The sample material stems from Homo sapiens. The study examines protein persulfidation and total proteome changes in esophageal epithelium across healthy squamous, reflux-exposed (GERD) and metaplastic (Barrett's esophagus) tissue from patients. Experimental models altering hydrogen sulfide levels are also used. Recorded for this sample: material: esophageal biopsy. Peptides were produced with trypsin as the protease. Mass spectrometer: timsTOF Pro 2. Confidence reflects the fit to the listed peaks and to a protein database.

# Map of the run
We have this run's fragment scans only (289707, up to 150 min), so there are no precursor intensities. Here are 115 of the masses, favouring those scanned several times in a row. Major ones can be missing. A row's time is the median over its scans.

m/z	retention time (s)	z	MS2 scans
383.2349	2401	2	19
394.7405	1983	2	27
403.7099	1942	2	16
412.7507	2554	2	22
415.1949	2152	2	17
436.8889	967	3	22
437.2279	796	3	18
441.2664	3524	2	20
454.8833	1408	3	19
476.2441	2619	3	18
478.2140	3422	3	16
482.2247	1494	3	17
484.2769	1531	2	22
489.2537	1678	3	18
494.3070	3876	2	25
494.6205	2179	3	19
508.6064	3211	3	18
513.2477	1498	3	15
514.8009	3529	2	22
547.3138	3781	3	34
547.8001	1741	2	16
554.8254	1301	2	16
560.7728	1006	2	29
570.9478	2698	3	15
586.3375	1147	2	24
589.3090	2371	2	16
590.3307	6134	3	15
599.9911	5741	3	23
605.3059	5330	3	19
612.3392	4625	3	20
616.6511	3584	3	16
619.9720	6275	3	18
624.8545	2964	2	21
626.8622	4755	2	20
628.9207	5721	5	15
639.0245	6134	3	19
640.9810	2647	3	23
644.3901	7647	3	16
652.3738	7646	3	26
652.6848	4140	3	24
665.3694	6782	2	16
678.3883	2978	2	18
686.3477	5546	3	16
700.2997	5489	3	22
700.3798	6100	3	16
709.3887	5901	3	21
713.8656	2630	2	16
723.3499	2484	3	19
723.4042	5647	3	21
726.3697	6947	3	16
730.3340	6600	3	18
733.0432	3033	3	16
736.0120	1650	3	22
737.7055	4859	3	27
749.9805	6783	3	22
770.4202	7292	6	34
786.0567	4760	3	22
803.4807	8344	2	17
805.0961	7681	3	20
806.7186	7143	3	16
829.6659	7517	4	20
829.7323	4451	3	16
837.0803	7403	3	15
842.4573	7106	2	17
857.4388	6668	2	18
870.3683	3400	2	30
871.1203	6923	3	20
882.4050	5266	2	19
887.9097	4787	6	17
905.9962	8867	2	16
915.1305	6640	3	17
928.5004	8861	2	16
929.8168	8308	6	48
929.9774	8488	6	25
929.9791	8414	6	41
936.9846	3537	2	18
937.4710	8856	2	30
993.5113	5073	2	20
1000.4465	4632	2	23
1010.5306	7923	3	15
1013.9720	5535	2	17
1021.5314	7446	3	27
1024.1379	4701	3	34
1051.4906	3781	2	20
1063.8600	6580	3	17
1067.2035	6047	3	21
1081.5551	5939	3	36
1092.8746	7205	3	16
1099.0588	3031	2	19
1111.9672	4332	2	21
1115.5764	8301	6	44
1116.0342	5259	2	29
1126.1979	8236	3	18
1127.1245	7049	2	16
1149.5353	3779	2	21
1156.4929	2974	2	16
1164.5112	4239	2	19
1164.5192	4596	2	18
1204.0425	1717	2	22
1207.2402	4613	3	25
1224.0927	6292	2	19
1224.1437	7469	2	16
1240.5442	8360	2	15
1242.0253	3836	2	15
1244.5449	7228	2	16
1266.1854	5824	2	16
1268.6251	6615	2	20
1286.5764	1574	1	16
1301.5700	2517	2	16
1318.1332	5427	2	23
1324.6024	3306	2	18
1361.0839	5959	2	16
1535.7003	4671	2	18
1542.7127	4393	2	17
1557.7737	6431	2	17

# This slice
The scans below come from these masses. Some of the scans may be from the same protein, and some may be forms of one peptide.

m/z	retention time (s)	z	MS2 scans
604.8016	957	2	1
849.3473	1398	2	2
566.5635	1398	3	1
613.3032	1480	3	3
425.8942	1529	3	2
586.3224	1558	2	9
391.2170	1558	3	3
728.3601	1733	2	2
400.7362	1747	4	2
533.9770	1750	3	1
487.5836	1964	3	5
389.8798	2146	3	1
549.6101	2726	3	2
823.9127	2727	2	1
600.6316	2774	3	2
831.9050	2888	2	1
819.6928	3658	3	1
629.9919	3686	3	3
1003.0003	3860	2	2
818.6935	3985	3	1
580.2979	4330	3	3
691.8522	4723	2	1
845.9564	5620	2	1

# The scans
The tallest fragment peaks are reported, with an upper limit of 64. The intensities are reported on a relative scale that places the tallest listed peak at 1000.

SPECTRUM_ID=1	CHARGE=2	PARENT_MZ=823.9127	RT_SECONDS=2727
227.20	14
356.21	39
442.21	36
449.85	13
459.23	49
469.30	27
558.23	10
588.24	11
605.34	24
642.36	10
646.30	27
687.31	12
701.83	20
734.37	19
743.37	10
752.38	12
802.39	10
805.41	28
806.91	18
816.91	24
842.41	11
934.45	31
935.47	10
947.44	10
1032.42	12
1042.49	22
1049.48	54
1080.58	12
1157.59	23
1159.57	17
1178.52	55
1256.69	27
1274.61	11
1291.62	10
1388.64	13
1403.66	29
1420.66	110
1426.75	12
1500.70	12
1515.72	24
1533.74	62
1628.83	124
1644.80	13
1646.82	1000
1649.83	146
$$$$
Shortlist:
* IIEIEDEAEKW(ox)QK, 70%
Ion assignments:
- p, 1646.82
- y11, 1420.66
- y12, 1533.74
- y9, 1178.52
- y8, 1049.48
- y3-18, 459.23
- b3, 356.21
- y7, 934.45
- y11-17, 1403.66
- y6, 805.41
- y10^2, 646.30
- b4, 469.30
- y4, 605.34
- y12-18, 1515.72
- b9, 1042.49
- y11-18^2, 701.83
- y5, 734.37
- b12, 1500.70
- y10-17, 1274.61
- b7, 842.41
- y10, 1291.62

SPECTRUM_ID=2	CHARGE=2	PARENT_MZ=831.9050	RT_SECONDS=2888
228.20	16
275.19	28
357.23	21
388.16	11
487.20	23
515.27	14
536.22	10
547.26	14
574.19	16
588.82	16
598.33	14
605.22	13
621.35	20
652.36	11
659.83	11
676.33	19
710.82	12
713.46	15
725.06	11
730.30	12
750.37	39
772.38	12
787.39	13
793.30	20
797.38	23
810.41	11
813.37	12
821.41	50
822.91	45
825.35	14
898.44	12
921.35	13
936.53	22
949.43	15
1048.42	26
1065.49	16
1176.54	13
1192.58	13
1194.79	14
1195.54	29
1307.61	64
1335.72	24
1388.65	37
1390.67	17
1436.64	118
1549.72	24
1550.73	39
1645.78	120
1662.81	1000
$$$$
Shortlist:
* IIEIEDEAEKW(diox)QK, 65%
Ion assignments:
- p, 1662.81
- y11, 1436.64
- y10, 1307.61
- y6, 821.41
- p-18^2, 822.91
- y5, 750.37
- y12 iso1, 1550.73
- b11, 1388.65
- y12, 1549.72
- int EIED, 487.20
- y4, 621.35
- y8, 1065.49
- b5, 598.33
- y9-18, 1176.54

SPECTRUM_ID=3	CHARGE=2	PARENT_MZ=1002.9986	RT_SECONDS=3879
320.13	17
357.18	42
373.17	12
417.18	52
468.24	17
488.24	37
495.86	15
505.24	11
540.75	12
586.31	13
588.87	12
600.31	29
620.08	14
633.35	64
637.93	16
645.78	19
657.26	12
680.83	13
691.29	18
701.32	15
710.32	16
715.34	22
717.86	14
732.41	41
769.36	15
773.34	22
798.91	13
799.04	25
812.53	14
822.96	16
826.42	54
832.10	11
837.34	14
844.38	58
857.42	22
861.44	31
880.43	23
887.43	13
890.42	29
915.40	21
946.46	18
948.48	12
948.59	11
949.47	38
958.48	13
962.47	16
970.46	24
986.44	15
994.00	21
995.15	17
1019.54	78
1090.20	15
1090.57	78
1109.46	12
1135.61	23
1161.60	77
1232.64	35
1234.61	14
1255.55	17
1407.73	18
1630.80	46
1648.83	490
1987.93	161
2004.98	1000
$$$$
Shortlist:
* NLEPEW(kyn)AAAASEVKEQTK, 40%
Ion assignments:
- p, 2004.98
- y15, 1648.83
- y10, 1090.57
- y9, 1019.54
- y11, 1161.60
- y5, 633.35
- b7, 844.38
- y15-18, 1630.80
- b3, 357.18
- y4-17, 488.24
- y12, 1232.64
- y16-18^2, 880.43
- b6, 773.34
- p-18^2, 994.00
- b8, 915.40
- b12-18, 1255.55
- b9, 986.44
- a8, 887.43
- y8, 948.48

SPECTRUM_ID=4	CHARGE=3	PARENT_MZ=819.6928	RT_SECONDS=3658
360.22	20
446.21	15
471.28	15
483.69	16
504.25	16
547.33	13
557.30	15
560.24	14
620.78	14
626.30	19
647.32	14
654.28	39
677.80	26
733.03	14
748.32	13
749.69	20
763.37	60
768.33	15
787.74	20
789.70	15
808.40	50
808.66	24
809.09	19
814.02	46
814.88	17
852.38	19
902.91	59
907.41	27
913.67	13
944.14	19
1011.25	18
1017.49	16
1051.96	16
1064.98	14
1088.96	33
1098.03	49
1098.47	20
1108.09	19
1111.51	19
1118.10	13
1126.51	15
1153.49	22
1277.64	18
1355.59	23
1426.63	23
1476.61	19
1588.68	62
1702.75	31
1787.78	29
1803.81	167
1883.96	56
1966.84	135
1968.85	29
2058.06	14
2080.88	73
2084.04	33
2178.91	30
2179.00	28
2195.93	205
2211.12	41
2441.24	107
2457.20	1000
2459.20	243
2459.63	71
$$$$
Shortlist:
* YVNNYTNSFGGEW(kyn)SAPDTM(ox)KR, 30%
* YVNNYTNSFGGEW(kyn)SAP(ox)DTMKR, 5%
Positional isomers that this scan does not fully resolve.
Ion assignments (first sequence):
- y16, 1803.81
- y17, 1966.84
- y18, 2080.88
- y14, 1588.68
- y6, 763.37
- p-17^3, 814.02
- b5, 654.28
- y19-18^2, 1088.96
- y15, 1702.75
- y12^2, 677.80
- y9, 1111.51
- y10^2, 620.78

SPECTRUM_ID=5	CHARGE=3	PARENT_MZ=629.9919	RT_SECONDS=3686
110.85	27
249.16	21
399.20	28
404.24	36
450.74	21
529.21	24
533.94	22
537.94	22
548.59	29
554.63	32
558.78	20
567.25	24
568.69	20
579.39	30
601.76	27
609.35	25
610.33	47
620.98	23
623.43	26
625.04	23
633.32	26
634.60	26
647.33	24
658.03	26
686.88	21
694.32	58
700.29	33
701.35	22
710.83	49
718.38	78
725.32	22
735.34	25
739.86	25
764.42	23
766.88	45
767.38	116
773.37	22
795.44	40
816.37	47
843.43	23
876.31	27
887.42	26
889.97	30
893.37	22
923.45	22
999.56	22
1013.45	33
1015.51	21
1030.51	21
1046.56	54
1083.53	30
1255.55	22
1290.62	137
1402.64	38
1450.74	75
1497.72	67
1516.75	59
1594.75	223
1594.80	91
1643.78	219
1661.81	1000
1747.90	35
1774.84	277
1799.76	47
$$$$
Shortlist:
* IIEIEDEAEKWQKEK, 90%
Ion assignments:
- y13, 1661.81
- y14, 1774.84
- y13-18, 1643.78
- y10, 1290.62
- b13-18, 1594.80
- y5, 718.38
- y8, 1046.56
- y12^2, 766.88
- y11-17, 1402.64
- y3, 404.24
- y11-18^2, 701.35

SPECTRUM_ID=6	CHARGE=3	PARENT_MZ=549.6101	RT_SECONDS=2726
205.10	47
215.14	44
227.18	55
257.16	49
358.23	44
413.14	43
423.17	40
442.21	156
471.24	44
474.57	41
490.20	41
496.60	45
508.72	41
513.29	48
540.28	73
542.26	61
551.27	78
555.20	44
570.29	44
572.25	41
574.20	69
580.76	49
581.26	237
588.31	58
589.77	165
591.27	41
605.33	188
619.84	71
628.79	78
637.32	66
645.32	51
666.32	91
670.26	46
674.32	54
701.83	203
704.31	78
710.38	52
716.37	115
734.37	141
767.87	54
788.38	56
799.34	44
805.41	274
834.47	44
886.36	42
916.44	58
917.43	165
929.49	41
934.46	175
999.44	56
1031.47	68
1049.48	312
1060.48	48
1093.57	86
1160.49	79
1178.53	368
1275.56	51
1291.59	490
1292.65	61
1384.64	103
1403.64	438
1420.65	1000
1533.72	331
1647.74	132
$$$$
Relative to scan 5, the neutral mass is about 241.15 Da lighter. Shifted by that mass: scan 5's y8 to 805.41 (y6 here), y10 to 1049.48 (y8 here), y13 to 1420.65 (y11 here), y14 to 1533.72 (y12 here).
Shortlist:
* IIEIEDEAEKW(ox)QK, 75%
Ion assignments:
- y11, 1420.65
- y10, 1291.59
- y11-17, 1403.64
- y9, 1178.53
- y12, 1533.72
- y8, 1049.48
- y6, 805.41
- y9-17^2, 581.26
- y11-18^2, 701.83
- y4, 605.33
- y7, 934.46
- y7-17, 917.43
- y9^2, 589.77
- y5, 734.37
- y5-18, 716.37
- y9-18, 1160.49
- y8-18, 1031.47
- y7-18, 916.44
- y4-17, 588.31
- y6-17, 788.38
- b2, 227.18
- y9-18^2, 580.76
- y2-18, 257.16

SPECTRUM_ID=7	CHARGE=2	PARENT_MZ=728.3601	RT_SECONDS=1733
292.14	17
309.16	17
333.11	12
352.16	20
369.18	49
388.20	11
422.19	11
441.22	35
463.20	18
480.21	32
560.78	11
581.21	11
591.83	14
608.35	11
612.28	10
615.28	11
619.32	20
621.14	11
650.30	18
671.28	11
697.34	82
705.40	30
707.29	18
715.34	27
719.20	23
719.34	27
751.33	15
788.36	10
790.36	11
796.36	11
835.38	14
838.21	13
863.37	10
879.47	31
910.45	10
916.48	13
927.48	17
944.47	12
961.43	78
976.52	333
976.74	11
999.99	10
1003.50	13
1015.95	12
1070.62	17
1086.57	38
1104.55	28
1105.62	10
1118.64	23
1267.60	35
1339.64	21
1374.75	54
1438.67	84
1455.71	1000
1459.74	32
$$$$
Shortlist:
* TSYQPSSPGRFTK, 90%
Ion assignments:
- p, 1455.71
- y9, 976.52
- y10-18, 1086.57
- b4, 480.21
- y8, 879.47
- y6, 705.40
- b3, 352.16
- b7, 751.33
- y7-17^2, 388.20
- y5, 608.35

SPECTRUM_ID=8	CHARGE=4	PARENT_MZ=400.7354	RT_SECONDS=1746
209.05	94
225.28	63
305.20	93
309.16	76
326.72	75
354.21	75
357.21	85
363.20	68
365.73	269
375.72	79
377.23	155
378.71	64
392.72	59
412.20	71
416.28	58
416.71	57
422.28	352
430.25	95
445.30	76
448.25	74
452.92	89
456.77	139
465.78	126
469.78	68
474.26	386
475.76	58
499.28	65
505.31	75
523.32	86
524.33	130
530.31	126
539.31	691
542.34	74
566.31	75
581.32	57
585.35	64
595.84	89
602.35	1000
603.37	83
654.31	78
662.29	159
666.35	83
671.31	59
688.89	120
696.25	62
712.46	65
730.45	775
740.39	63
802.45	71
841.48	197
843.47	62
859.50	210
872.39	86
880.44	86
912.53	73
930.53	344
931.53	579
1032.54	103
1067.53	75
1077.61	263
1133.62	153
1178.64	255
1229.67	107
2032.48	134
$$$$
Shortlist:
* KPPVTFAEKGELRK, 90%
Ion assignments:
- y5, 602.35
- y6, 730.45
- y9^2, 539.31
- b4, 422.28
- y8, 930.53
- y6^2, 365.73
- y9, 1077.61
- y10, 1178.64
- y7, 859.50
- y7-18, 841.48
- y8-18^2, 456.77
- y9-18^2, 530.31
- y8^2, 465.78
- y7^2, 430.25
- b3-18, 305.20
- b5, 523.32
- b5-18, 505.31
- y8-18, 912.53
- y6-18, 712.46
- y10-17^2, 581.32

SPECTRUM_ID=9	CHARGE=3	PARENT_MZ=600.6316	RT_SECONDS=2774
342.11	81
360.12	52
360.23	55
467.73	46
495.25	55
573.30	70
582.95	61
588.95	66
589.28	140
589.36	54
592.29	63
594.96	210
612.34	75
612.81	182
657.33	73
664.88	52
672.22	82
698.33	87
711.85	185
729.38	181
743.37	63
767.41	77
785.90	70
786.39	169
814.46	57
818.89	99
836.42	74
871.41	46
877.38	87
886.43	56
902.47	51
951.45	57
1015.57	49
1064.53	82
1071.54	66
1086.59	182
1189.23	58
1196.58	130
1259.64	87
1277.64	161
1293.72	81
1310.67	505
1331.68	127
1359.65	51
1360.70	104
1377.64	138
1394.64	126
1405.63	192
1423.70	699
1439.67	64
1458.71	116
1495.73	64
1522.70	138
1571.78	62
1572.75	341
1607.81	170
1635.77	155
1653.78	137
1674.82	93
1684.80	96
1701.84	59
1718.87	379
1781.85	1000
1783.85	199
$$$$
Shortlist:
* QTM(ox)LSHYRPFYVNK, 99%
Ion assignments:
- y10, 1310.67
- p-17^3, 594.96
- y8, 1086.59
- b13-18, 1635.77
- b12-17, 1522.70
- b13, 1653.78
- b13-17^2, 818.89
- b7, 877.38
- y6, 767.41
- y13^2, 836.42
- y12^2, 785.90
- y3, 360.23
- b3-17, 360.12

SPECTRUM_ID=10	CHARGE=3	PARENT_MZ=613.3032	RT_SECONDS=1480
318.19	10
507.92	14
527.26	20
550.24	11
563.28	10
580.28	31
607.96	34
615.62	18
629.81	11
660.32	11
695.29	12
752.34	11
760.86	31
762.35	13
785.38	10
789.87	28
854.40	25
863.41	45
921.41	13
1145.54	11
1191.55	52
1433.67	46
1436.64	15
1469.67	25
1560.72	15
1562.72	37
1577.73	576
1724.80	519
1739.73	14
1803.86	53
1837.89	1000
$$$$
Shortlist:
* IFGSNKNRPEDYQGGR, 99%
Ion assignments:
- p, 1837.89
- y14, 1577.73
- y15, 1724.80
- y10, 1191.55
- y12, 1433.67
- y13^2, 760.86
- y5, 580.28
- y15-17^2, 854.40
- y14-17, 1560.72
- y8, 921.41
- y11^2, 660.32
- y13-17^2, 752.34
- b11^2, 629.81
- b10-18^2, 563.28

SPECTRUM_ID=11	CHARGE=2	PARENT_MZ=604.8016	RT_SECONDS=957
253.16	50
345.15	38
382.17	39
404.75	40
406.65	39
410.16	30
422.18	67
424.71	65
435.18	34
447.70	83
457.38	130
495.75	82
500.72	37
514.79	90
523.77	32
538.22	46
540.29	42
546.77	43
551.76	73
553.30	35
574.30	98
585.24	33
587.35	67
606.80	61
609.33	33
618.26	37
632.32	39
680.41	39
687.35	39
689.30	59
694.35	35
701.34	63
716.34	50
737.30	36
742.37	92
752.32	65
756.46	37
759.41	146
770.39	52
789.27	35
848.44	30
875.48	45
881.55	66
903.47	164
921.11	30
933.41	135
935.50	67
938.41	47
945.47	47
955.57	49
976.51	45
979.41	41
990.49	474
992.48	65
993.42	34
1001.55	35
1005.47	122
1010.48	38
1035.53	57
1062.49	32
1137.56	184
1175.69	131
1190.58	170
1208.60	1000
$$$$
Shortlist:
* AFSGSGNRLDGK, 99%
Ion assignments:
- p, 1208.60
- y10, 990.49
- y11, 1137.56
- y7, 759.41
- b10, 1005.47
- y10^2, 495.75
- b4-18, 345.15
- b11, 1062.49

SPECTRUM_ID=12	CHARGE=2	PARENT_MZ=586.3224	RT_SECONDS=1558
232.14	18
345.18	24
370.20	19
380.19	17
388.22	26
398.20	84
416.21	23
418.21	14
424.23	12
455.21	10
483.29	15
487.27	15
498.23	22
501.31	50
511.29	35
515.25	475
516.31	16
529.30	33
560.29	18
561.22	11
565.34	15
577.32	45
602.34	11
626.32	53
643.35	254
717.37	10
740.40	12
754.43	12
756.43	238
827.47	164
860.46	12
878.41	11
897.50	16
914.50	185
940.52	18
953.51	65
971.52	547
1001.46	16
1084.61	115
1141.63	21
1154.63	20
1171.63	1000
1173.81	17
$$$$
Shortlist:
* SLGSALKPGEGR, 99%
Ion assignments:
- p, 1171.63
- y10, 971.52
- y5, 515.25
- y6, 643.35
- y7, 756.43
- y9, 914.50
- y8, 827.47
- y11, 1084.61
- b5-18, 398.20
- y10-18, 953.51
- y6-17, 626.32
- p-18^2, 577.32
- b6-18, 511.29
- b6, 529.30
- a5, 388.22
- b4, 345.18
- b5, 416.21
- y5-17, 498.23
- y7-17^2, 370.20
- b10, 940.52
- y2, 232.14
- y4, 418.21

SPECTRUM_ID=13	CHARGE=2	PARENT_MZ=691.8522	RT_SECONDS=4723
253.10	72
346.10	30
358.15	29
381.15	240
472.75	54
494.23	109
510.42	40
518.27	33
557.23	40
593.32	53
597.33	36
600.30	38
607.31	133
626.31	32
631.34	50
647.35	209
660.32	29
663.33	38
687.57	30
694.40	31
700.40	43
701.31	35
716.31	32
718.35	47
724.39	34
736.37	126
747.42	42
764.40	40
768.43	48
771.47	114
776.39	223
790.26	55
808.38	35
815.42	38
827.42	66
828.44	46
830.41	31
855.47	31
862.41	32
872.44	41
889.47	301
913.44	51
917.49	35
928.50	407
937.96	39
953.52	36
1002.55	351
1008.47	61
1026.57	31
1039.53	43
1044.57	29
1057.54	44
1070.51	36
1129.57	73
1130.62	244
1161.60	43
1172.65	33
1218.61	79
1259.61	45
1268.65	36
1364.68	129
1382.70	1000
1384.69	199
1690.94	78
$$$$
Shortlist:
* DHQLLEPIRDF, 99%
Ion assignments:
- p, 1382.70
- b8-18, 928.50
- y8, 1002.55
- y7, 889.47
- y9, 1130.62
- b3, 381.15
- y6, 776.39
- y5, 647.35
- b5, 607.31
- b6, 736.37
- b4, 494.23
- b2, 253.10
- b6-18, 718.35
- y7-17, 872.44
- b10-18^2, 600.30
- b7-18, 815.42

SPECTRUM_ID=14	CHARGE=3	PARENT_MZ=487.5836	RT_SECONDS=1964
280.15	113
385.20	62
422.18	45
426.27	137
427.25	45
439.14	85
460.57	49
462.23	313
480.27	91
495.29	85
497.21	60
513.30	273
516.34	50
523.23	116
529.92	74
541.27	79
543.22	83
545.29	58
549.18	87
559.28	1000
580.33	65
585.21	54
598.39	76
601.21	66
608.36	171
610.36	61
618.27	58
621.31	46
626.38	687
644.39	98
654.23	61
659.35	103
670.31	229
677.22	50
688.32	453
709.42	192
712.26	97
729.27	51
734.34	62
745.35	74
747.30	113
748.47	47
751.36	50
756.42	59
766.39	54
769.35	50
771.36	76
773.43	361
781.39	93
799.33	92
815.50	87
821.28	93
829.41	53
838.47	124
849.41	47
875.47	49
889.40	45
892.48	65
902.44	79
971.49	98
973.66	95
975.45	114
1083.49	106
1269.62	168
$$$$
Shortlist:
* KPTVSIM(ox)EPGETR, 99%
Ion assignments:
- y5, 559.28
- b6, 626.38
- y6, 688.32
- y4, 462.23
- b5, 513.30
- y6-18, 670.31
- b7-64, 709.42
- b6-18, 608.36
- b4, 426.27
- b5-18, 495.29
- y5-18, 541.27
- y7-64, 771.36
- a6, 598.39

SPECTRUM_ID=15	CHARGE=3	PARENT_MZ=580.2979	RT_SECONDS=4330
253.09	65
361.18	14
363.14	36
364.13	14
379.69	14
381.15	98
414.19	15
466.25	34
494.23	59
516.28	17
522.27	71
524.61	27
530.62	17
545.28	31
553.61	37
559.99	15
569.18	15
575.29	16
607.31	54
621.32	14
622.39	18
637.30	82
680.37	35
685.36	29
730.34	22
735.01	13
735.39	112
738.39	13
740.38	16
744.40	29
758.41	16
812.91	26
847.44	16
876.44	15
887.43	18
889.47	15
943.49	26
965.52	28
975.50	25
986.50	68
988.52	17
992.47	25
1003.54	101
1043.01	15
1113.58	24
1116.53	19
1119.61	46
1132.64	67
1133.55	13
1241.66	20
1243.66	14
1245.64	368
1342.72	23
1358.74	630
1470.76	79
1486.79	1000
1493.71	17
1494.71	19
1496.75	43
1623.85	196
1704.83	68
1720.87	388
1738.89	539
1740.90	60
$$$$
Compared with scan 13, the neutral mass is about 356.18 Da heavier. Recurring here: that scan's b2, b3, b4 and b5. Moved by the same mass: scan 13's y5 to 1003.54 (y8 here), y7 to 1245.64 (y10 here), y8 to 1358.74 (y11 here), y9 to 1486.79 (y12 here).
Shortlist:
* DHQLLEPIRDFEAR, 99%
Ion assignments:
- y12, 1486.79
- y11, 1358.74
- p, 1738.89
- y10, 1245.64
- y13, 1623.85
- y12-17^2, 735.39
- y8, 1003.54
- b3, 381.15
- y5, 637.30
- y4, 522.27
- y8-17, 986.50
- b2, 253.09
- b4, 494.23
- b5, 607.31
- b3-18, 363.14

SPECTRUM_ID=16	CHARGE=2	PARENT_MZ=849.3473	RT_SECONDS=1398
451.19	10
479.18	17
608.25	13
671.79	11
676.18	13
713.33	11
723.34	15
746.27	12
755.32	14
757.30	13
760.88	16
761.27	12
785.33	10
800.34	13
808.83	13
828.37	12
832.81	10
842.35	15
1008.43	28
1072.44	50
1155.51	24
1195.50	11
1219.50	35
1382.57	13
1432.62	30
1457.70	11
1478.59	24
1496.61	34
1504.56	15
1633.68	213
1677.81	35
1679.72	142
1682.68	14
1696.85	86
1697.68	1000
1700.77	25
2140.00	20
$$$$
Shortlist:
* NSNYFSM(ox)DSM(ox)EGKR, 90%
Ion assignments:
- p, 1697.68
- y9, 1072.44
- y10, 1219.50
- y12, 1496.61
- y10-64, 1155.51
- y12-18, 1478.59
- b4, 479.18
- y6, 723.34
- y11, 1382.57
- b5-18, 608.25
- a4, 451.19

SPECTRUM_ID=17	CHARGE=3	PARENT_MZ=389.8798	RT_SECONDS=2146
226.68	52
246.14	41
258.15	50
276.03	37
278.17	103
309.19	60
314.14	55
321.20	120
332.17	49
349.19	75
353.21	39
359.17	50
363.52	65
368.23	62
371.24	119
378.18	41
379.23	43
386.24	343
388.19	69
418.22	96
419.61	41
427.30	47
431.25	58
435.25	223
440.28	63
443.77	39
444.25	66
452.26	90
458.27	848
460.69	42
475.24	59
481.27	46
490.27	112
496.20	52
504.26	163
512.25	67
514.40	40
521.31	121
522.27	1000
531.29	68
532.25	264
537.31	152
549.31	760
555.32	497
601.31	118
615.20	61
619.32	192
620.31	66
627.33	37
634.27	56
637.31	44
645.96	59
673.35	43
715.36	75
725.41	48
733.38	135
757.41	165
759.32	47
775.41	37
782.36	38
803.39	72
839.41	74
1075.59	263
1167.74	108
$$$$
Shortlist:
* SLKGYPSLM(ox)R, 98%
Ion assignments:
- y4, 522.27
- y4-64, 458.27
- b5, 549.31
- y5-64, 555.32
- b4, 386.24
- y5, 619.32
- y4-18, 504.26
- b7, 733.38
- a5, 521.31
- y5-18, 601.31
- int KGY, 349.19
- b7-18, 715.36
- y7, 839.41
- b5-18, 531.29
- b4-18, 368.23
- y8-18^2, 475.24
- y2-64, 258.15
- y7-64, 775.41

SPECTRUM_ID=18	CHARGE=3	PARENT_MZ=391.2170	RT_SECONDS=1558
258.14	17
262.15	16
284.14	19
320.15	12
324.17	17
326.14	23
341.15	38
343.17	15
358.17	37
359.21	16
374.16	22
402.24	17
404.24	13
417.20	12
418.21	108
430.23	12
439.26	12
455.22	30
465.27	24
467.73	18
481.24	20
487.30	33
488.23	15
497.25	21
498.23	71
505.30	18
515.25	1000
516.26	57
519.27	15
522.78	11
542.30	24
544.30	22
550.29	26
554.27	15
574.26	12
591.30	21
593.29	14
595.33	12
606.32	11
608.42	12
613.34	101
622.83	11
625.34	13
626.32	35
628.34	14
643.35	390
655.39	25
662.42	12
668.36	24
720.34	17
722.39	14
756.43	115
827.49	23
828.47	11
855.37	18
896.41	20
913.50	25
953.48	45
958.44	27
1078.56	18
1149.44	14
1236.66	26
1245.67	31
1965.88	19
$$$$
Same neutral mass as scan 12, at another charge and at about the same time. The peaks in common include that scan's y4, y5, y6 and y7.
Shortlist:
* SLGSALKPGEGR, 90%
Ion assignments:
- y5, 515.25
- y6, 643.35
- y7, 756.43
- y4, 418.21
- y5-17, 498.23
- y6-17, 626.32
- y5-18, 497.25
- b3, 258.14
- y3-18, 343.17
- y6-18, 625.34

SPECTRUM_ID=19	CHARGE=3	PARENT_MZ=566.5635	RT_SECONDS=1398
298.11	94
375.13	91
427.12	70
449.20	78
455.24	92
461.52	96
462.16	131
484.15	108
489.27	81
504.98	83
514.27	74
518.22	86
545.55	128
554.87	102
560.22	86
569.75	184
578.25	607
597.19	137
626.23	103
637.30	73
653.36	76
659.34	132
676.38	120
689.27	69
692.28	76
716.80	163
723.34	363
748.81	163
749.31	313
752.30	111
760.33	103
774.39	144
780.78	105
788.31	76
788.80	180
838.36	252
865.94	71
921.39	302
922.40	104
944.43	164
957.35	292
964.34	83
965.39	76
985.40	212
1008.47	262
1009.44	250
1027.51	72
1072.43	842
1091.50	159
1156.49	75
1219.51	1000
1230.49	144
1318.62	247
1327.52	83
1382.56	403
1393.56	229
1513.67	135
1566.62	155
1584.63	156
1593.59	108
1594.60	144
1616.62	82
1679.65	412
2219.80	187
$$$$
Same neutral mass as scan 16, in a different charge state and at about the same time. Shared peaks include that scan's y6, y9, y10 and y11.
Shortlist:
* NSNYFSM(ox)DSM(ox)EGKR, 99%
Ion assignments:
- y10, 1219.51
- y9, 1072.43
- y11, 1382.56
- y6, 723.34
- b8-18, 957.35
- y7, 838.36
- y8, 985.40
- y12-64^2, 716.80
- y12^2, 748.81
- y13-17, 1566.62
- y6-64, 659.34
- b4-17, 462.16
- y11^3, 461.52
- b3-18, 298.11
- y4, 489.27

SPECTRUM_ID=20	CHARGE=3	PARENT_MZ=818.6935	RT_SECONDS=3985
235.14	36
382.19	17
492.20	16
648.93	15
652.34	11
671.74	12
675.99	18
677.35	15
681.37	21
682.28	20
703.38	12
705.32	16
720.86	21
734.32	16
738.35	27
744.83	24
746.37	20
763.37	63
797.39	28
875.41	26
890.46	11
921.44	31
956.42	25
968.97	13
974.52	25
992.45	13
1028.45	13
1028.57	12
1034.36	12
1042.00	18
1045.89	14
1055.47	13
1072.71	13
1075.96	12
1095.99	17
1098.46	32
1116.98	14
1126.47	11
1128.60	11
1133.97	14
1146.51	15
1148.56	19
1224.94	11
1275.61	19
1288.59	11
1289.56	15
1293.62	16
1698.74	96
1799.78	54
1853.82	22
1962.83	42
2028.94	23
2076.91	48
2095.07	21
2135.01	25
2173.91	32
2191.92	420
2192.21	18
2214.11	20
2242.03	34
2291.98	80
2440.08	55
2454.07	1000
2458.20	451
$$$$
Shortlist:
* YVN(deam)NYTNSFGGEWSAPDTM(ox)KR, 30%
* YVNN(deam)YTNSFGGEWSAPDTM(ox)KR, 20%
* YVNNYTNSFGGEWSAPDTM(ox)KR picked at isotope +1, 5%
* YVN(deam)NYTNSFGGEWSAP(ox)DTMKR, 5%
Ion assignments (first sequence):
- y19, 2191.92
- y15, 1698.74
- y6, 763.37
- y16, 1799.78
- y18, 2076.91
- y17, 1962.83
- a2, 235.14
- y19-18, 2173.91
- y8, 921.44
- y6^2, 382.19
- b4, 492.20

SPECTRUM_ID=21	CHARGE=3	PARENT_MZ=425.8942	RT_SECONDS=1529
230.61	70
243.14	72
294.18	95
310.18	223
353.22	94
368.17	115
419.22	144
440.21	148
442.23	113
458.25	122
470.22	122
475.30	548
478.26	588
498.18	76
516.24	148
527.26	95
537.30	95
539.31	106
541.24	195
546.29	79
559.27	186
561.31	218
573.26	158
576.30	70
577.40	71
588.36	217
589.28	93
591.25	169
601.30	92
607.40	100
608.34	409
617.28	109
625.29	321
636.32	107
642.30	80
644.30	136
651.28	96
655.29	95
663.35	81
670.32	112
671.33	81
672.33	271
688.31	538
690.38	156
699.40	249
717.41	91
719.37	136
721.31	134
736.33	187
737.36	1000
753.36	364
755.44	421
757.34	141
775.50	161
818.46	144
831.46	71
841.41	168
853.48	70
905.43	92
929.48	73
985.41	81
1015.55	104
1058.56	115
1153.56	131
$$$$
Shortlist:
* AEKETELSLQK, 90%
Ion assignments:
- b6, 688.31
- y6-18, 699.40
- y5, 588.36
- b5, 559.27
- b4-18, 440.21
- y7, 818.46
- y9-17, 1058.56
- y6, 717.41
- y8-18, 929.48

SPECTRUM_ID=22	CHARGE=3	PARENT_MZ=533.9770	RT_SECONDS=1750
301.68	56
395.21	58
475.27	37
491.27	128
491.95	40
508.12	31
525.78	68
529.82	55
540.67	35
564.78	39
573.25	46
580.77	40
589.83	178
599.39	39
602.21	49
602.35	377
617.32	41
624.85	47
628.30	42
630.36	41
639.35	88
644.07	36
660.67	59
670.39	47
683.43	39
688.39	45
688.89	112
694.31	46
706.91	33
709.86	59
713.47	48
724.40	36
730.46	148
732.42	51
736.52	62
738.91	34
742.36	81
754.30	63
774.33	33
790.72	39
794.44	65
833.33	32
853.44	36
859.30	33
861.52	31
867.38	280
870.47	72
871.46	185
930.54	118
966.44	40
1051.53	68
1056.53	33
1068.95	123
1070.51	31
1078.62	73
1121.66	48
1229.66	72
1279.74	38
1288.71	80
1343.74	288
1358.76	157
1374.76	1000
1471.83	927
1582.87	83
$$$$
The same neutral mass as scan 8, at another charge and at about the same time. Recurring here: that scan's y5, y6 and y8.
Shortlist:
* KPPVTFAEKGELRK, 90%
Ion assignments:
- y12, 1374.76
- y13, 1471.83
- y5, 602.35
- y10^2, 589.83
- y6, 730.46
- b9-17^2, 491.27
- y8, 930.54
- b8, 870.47
- b6, 670.39
- y11-18^2, 630.36
- b7-17, 724.40
- b8-17, 853.44

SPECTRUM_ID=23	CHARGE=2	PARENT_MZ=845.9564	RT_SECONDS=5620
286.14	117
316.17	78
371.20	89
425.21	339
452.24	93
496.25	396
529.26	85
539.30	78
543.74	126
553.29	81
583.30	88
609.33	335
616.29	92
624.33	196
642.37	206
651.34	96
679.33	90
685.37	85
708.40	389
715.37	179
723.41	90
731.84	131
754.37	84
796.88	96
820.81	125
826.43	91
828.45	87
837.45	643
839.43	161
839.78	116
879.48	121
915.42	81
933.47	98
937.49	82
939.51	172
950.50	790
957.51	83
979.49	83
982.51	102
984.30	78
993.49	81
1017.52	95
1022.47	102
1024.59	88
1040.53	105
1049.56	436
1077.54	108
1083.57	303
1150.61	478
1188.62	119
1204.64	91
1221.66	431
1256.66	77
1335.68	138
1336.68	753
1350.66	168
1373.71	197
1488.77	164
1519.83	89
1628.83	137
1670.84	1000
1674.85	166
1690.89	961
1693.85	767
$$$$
Shortlist:
* LAAVDATVNQVLASRY, 99%
Ion assignments:
- y8, 950.50
- y12, 1336.68
- p-17^2, 837.45
- y10, 1150.61
- y9, 1049.56
- y11, 1221.66
- y4, 496.25
- y6, 708.40
- y3, 425.21
- y5, 609.33
- b7-18, 624.33
- y14-18, 1488.77
- int AVD, 286.14
- y8-17, 933.47
- y11-17, 1204.64
- b8-18, 723.41

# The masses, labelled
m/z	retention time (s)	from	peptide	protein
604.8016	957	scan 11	AFSGSGNRLDGK	UFD1
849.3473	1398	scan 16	NSNYFSM(ox)DSM(ox)EGKR	TRIM29
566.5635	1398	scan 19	NSNYFSM(ox)DSM(ox)EGKR	TRIM29
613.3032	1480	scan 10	IFGSNKNRPEDYQGGR	PDIA6
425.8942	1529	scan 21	AEKETELSLQK	TRIM29
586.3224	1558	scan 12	SLGSALKPGEGR	TRIM29
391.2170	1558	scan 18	SLGSALKPGEGR	TRIM29
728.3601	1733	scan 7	TSYQPSSPGRFTK	TRIM29
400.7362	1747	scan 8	KPPVTFAEKGELRK	TRIM29
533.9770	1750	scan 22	KPPVTFAEKGELRK	TRIM29
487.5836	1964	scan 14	KPTVSIM(ox)EPGETR	TRIM29
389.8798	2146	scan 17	SLKGYPSLM(ox)R	TRIM29
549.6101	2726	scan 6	IIEIEDEAEKW(ox)QK (uncertain)	TRIM29, if the peptide is right
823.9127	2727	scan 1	IIEIEDEAEKW(ox)QK (uncertain)	TRIM29, if the peptide is right
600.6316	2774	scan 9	QTM(ox)LSHYRPFYVNK	TRIM29
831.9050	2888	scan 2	IIEIEDEAEKW(diox)QK (uncertain)	TRIM29, if the peptide is right
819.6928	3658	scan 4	YVNNYTNSFGGEW(kyn)SAPDTM(ox)KR (only a guess)	TRIM29, if the peptide is right
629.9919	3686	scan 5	IIEIEDEAEKWQKEK	TRIM29
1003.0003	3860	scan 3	NLEPEW(kyn)AAAASEVKEQTK (only a guess)	PDIA6, if the peptide is right
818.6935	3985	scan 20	YVN(deam)NYTNSFGGEWSAPDTM(ox)KR (only a guess)	TRIM29, if the peptide is right
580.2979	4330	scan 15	DHQLLEPIRDFEAR	TRIM29
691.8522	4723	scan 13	DHQLLEPIRDF	TRIM29
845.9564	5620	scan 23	LAAVDATVNQVLASRY	PDIA6

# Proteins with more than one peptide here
- Scans 5, 7, 8, 9, 12, 13, 14, 15, 16, 17, 18, 19, 21 and 22: 11 peptides of Tripartite motif-containing protein 29 (TRIM29, Q14134). These scans cover residues 55-66, 90-103, 116-129, 137-149, 210-223, 265-275, 282-296, 483-495, 540-549 and 565-578 of its 588 residues. Scans 1, 2, 4, 6 and 20 may belong here too.
- Scans 10 and 23: 2 peptides of Protein disulfide-isomerase A6 (PDIA6, Q15084). These scans cover residues 103-118 and 217-232 of its 440 residues. Scan 3 may belong here too.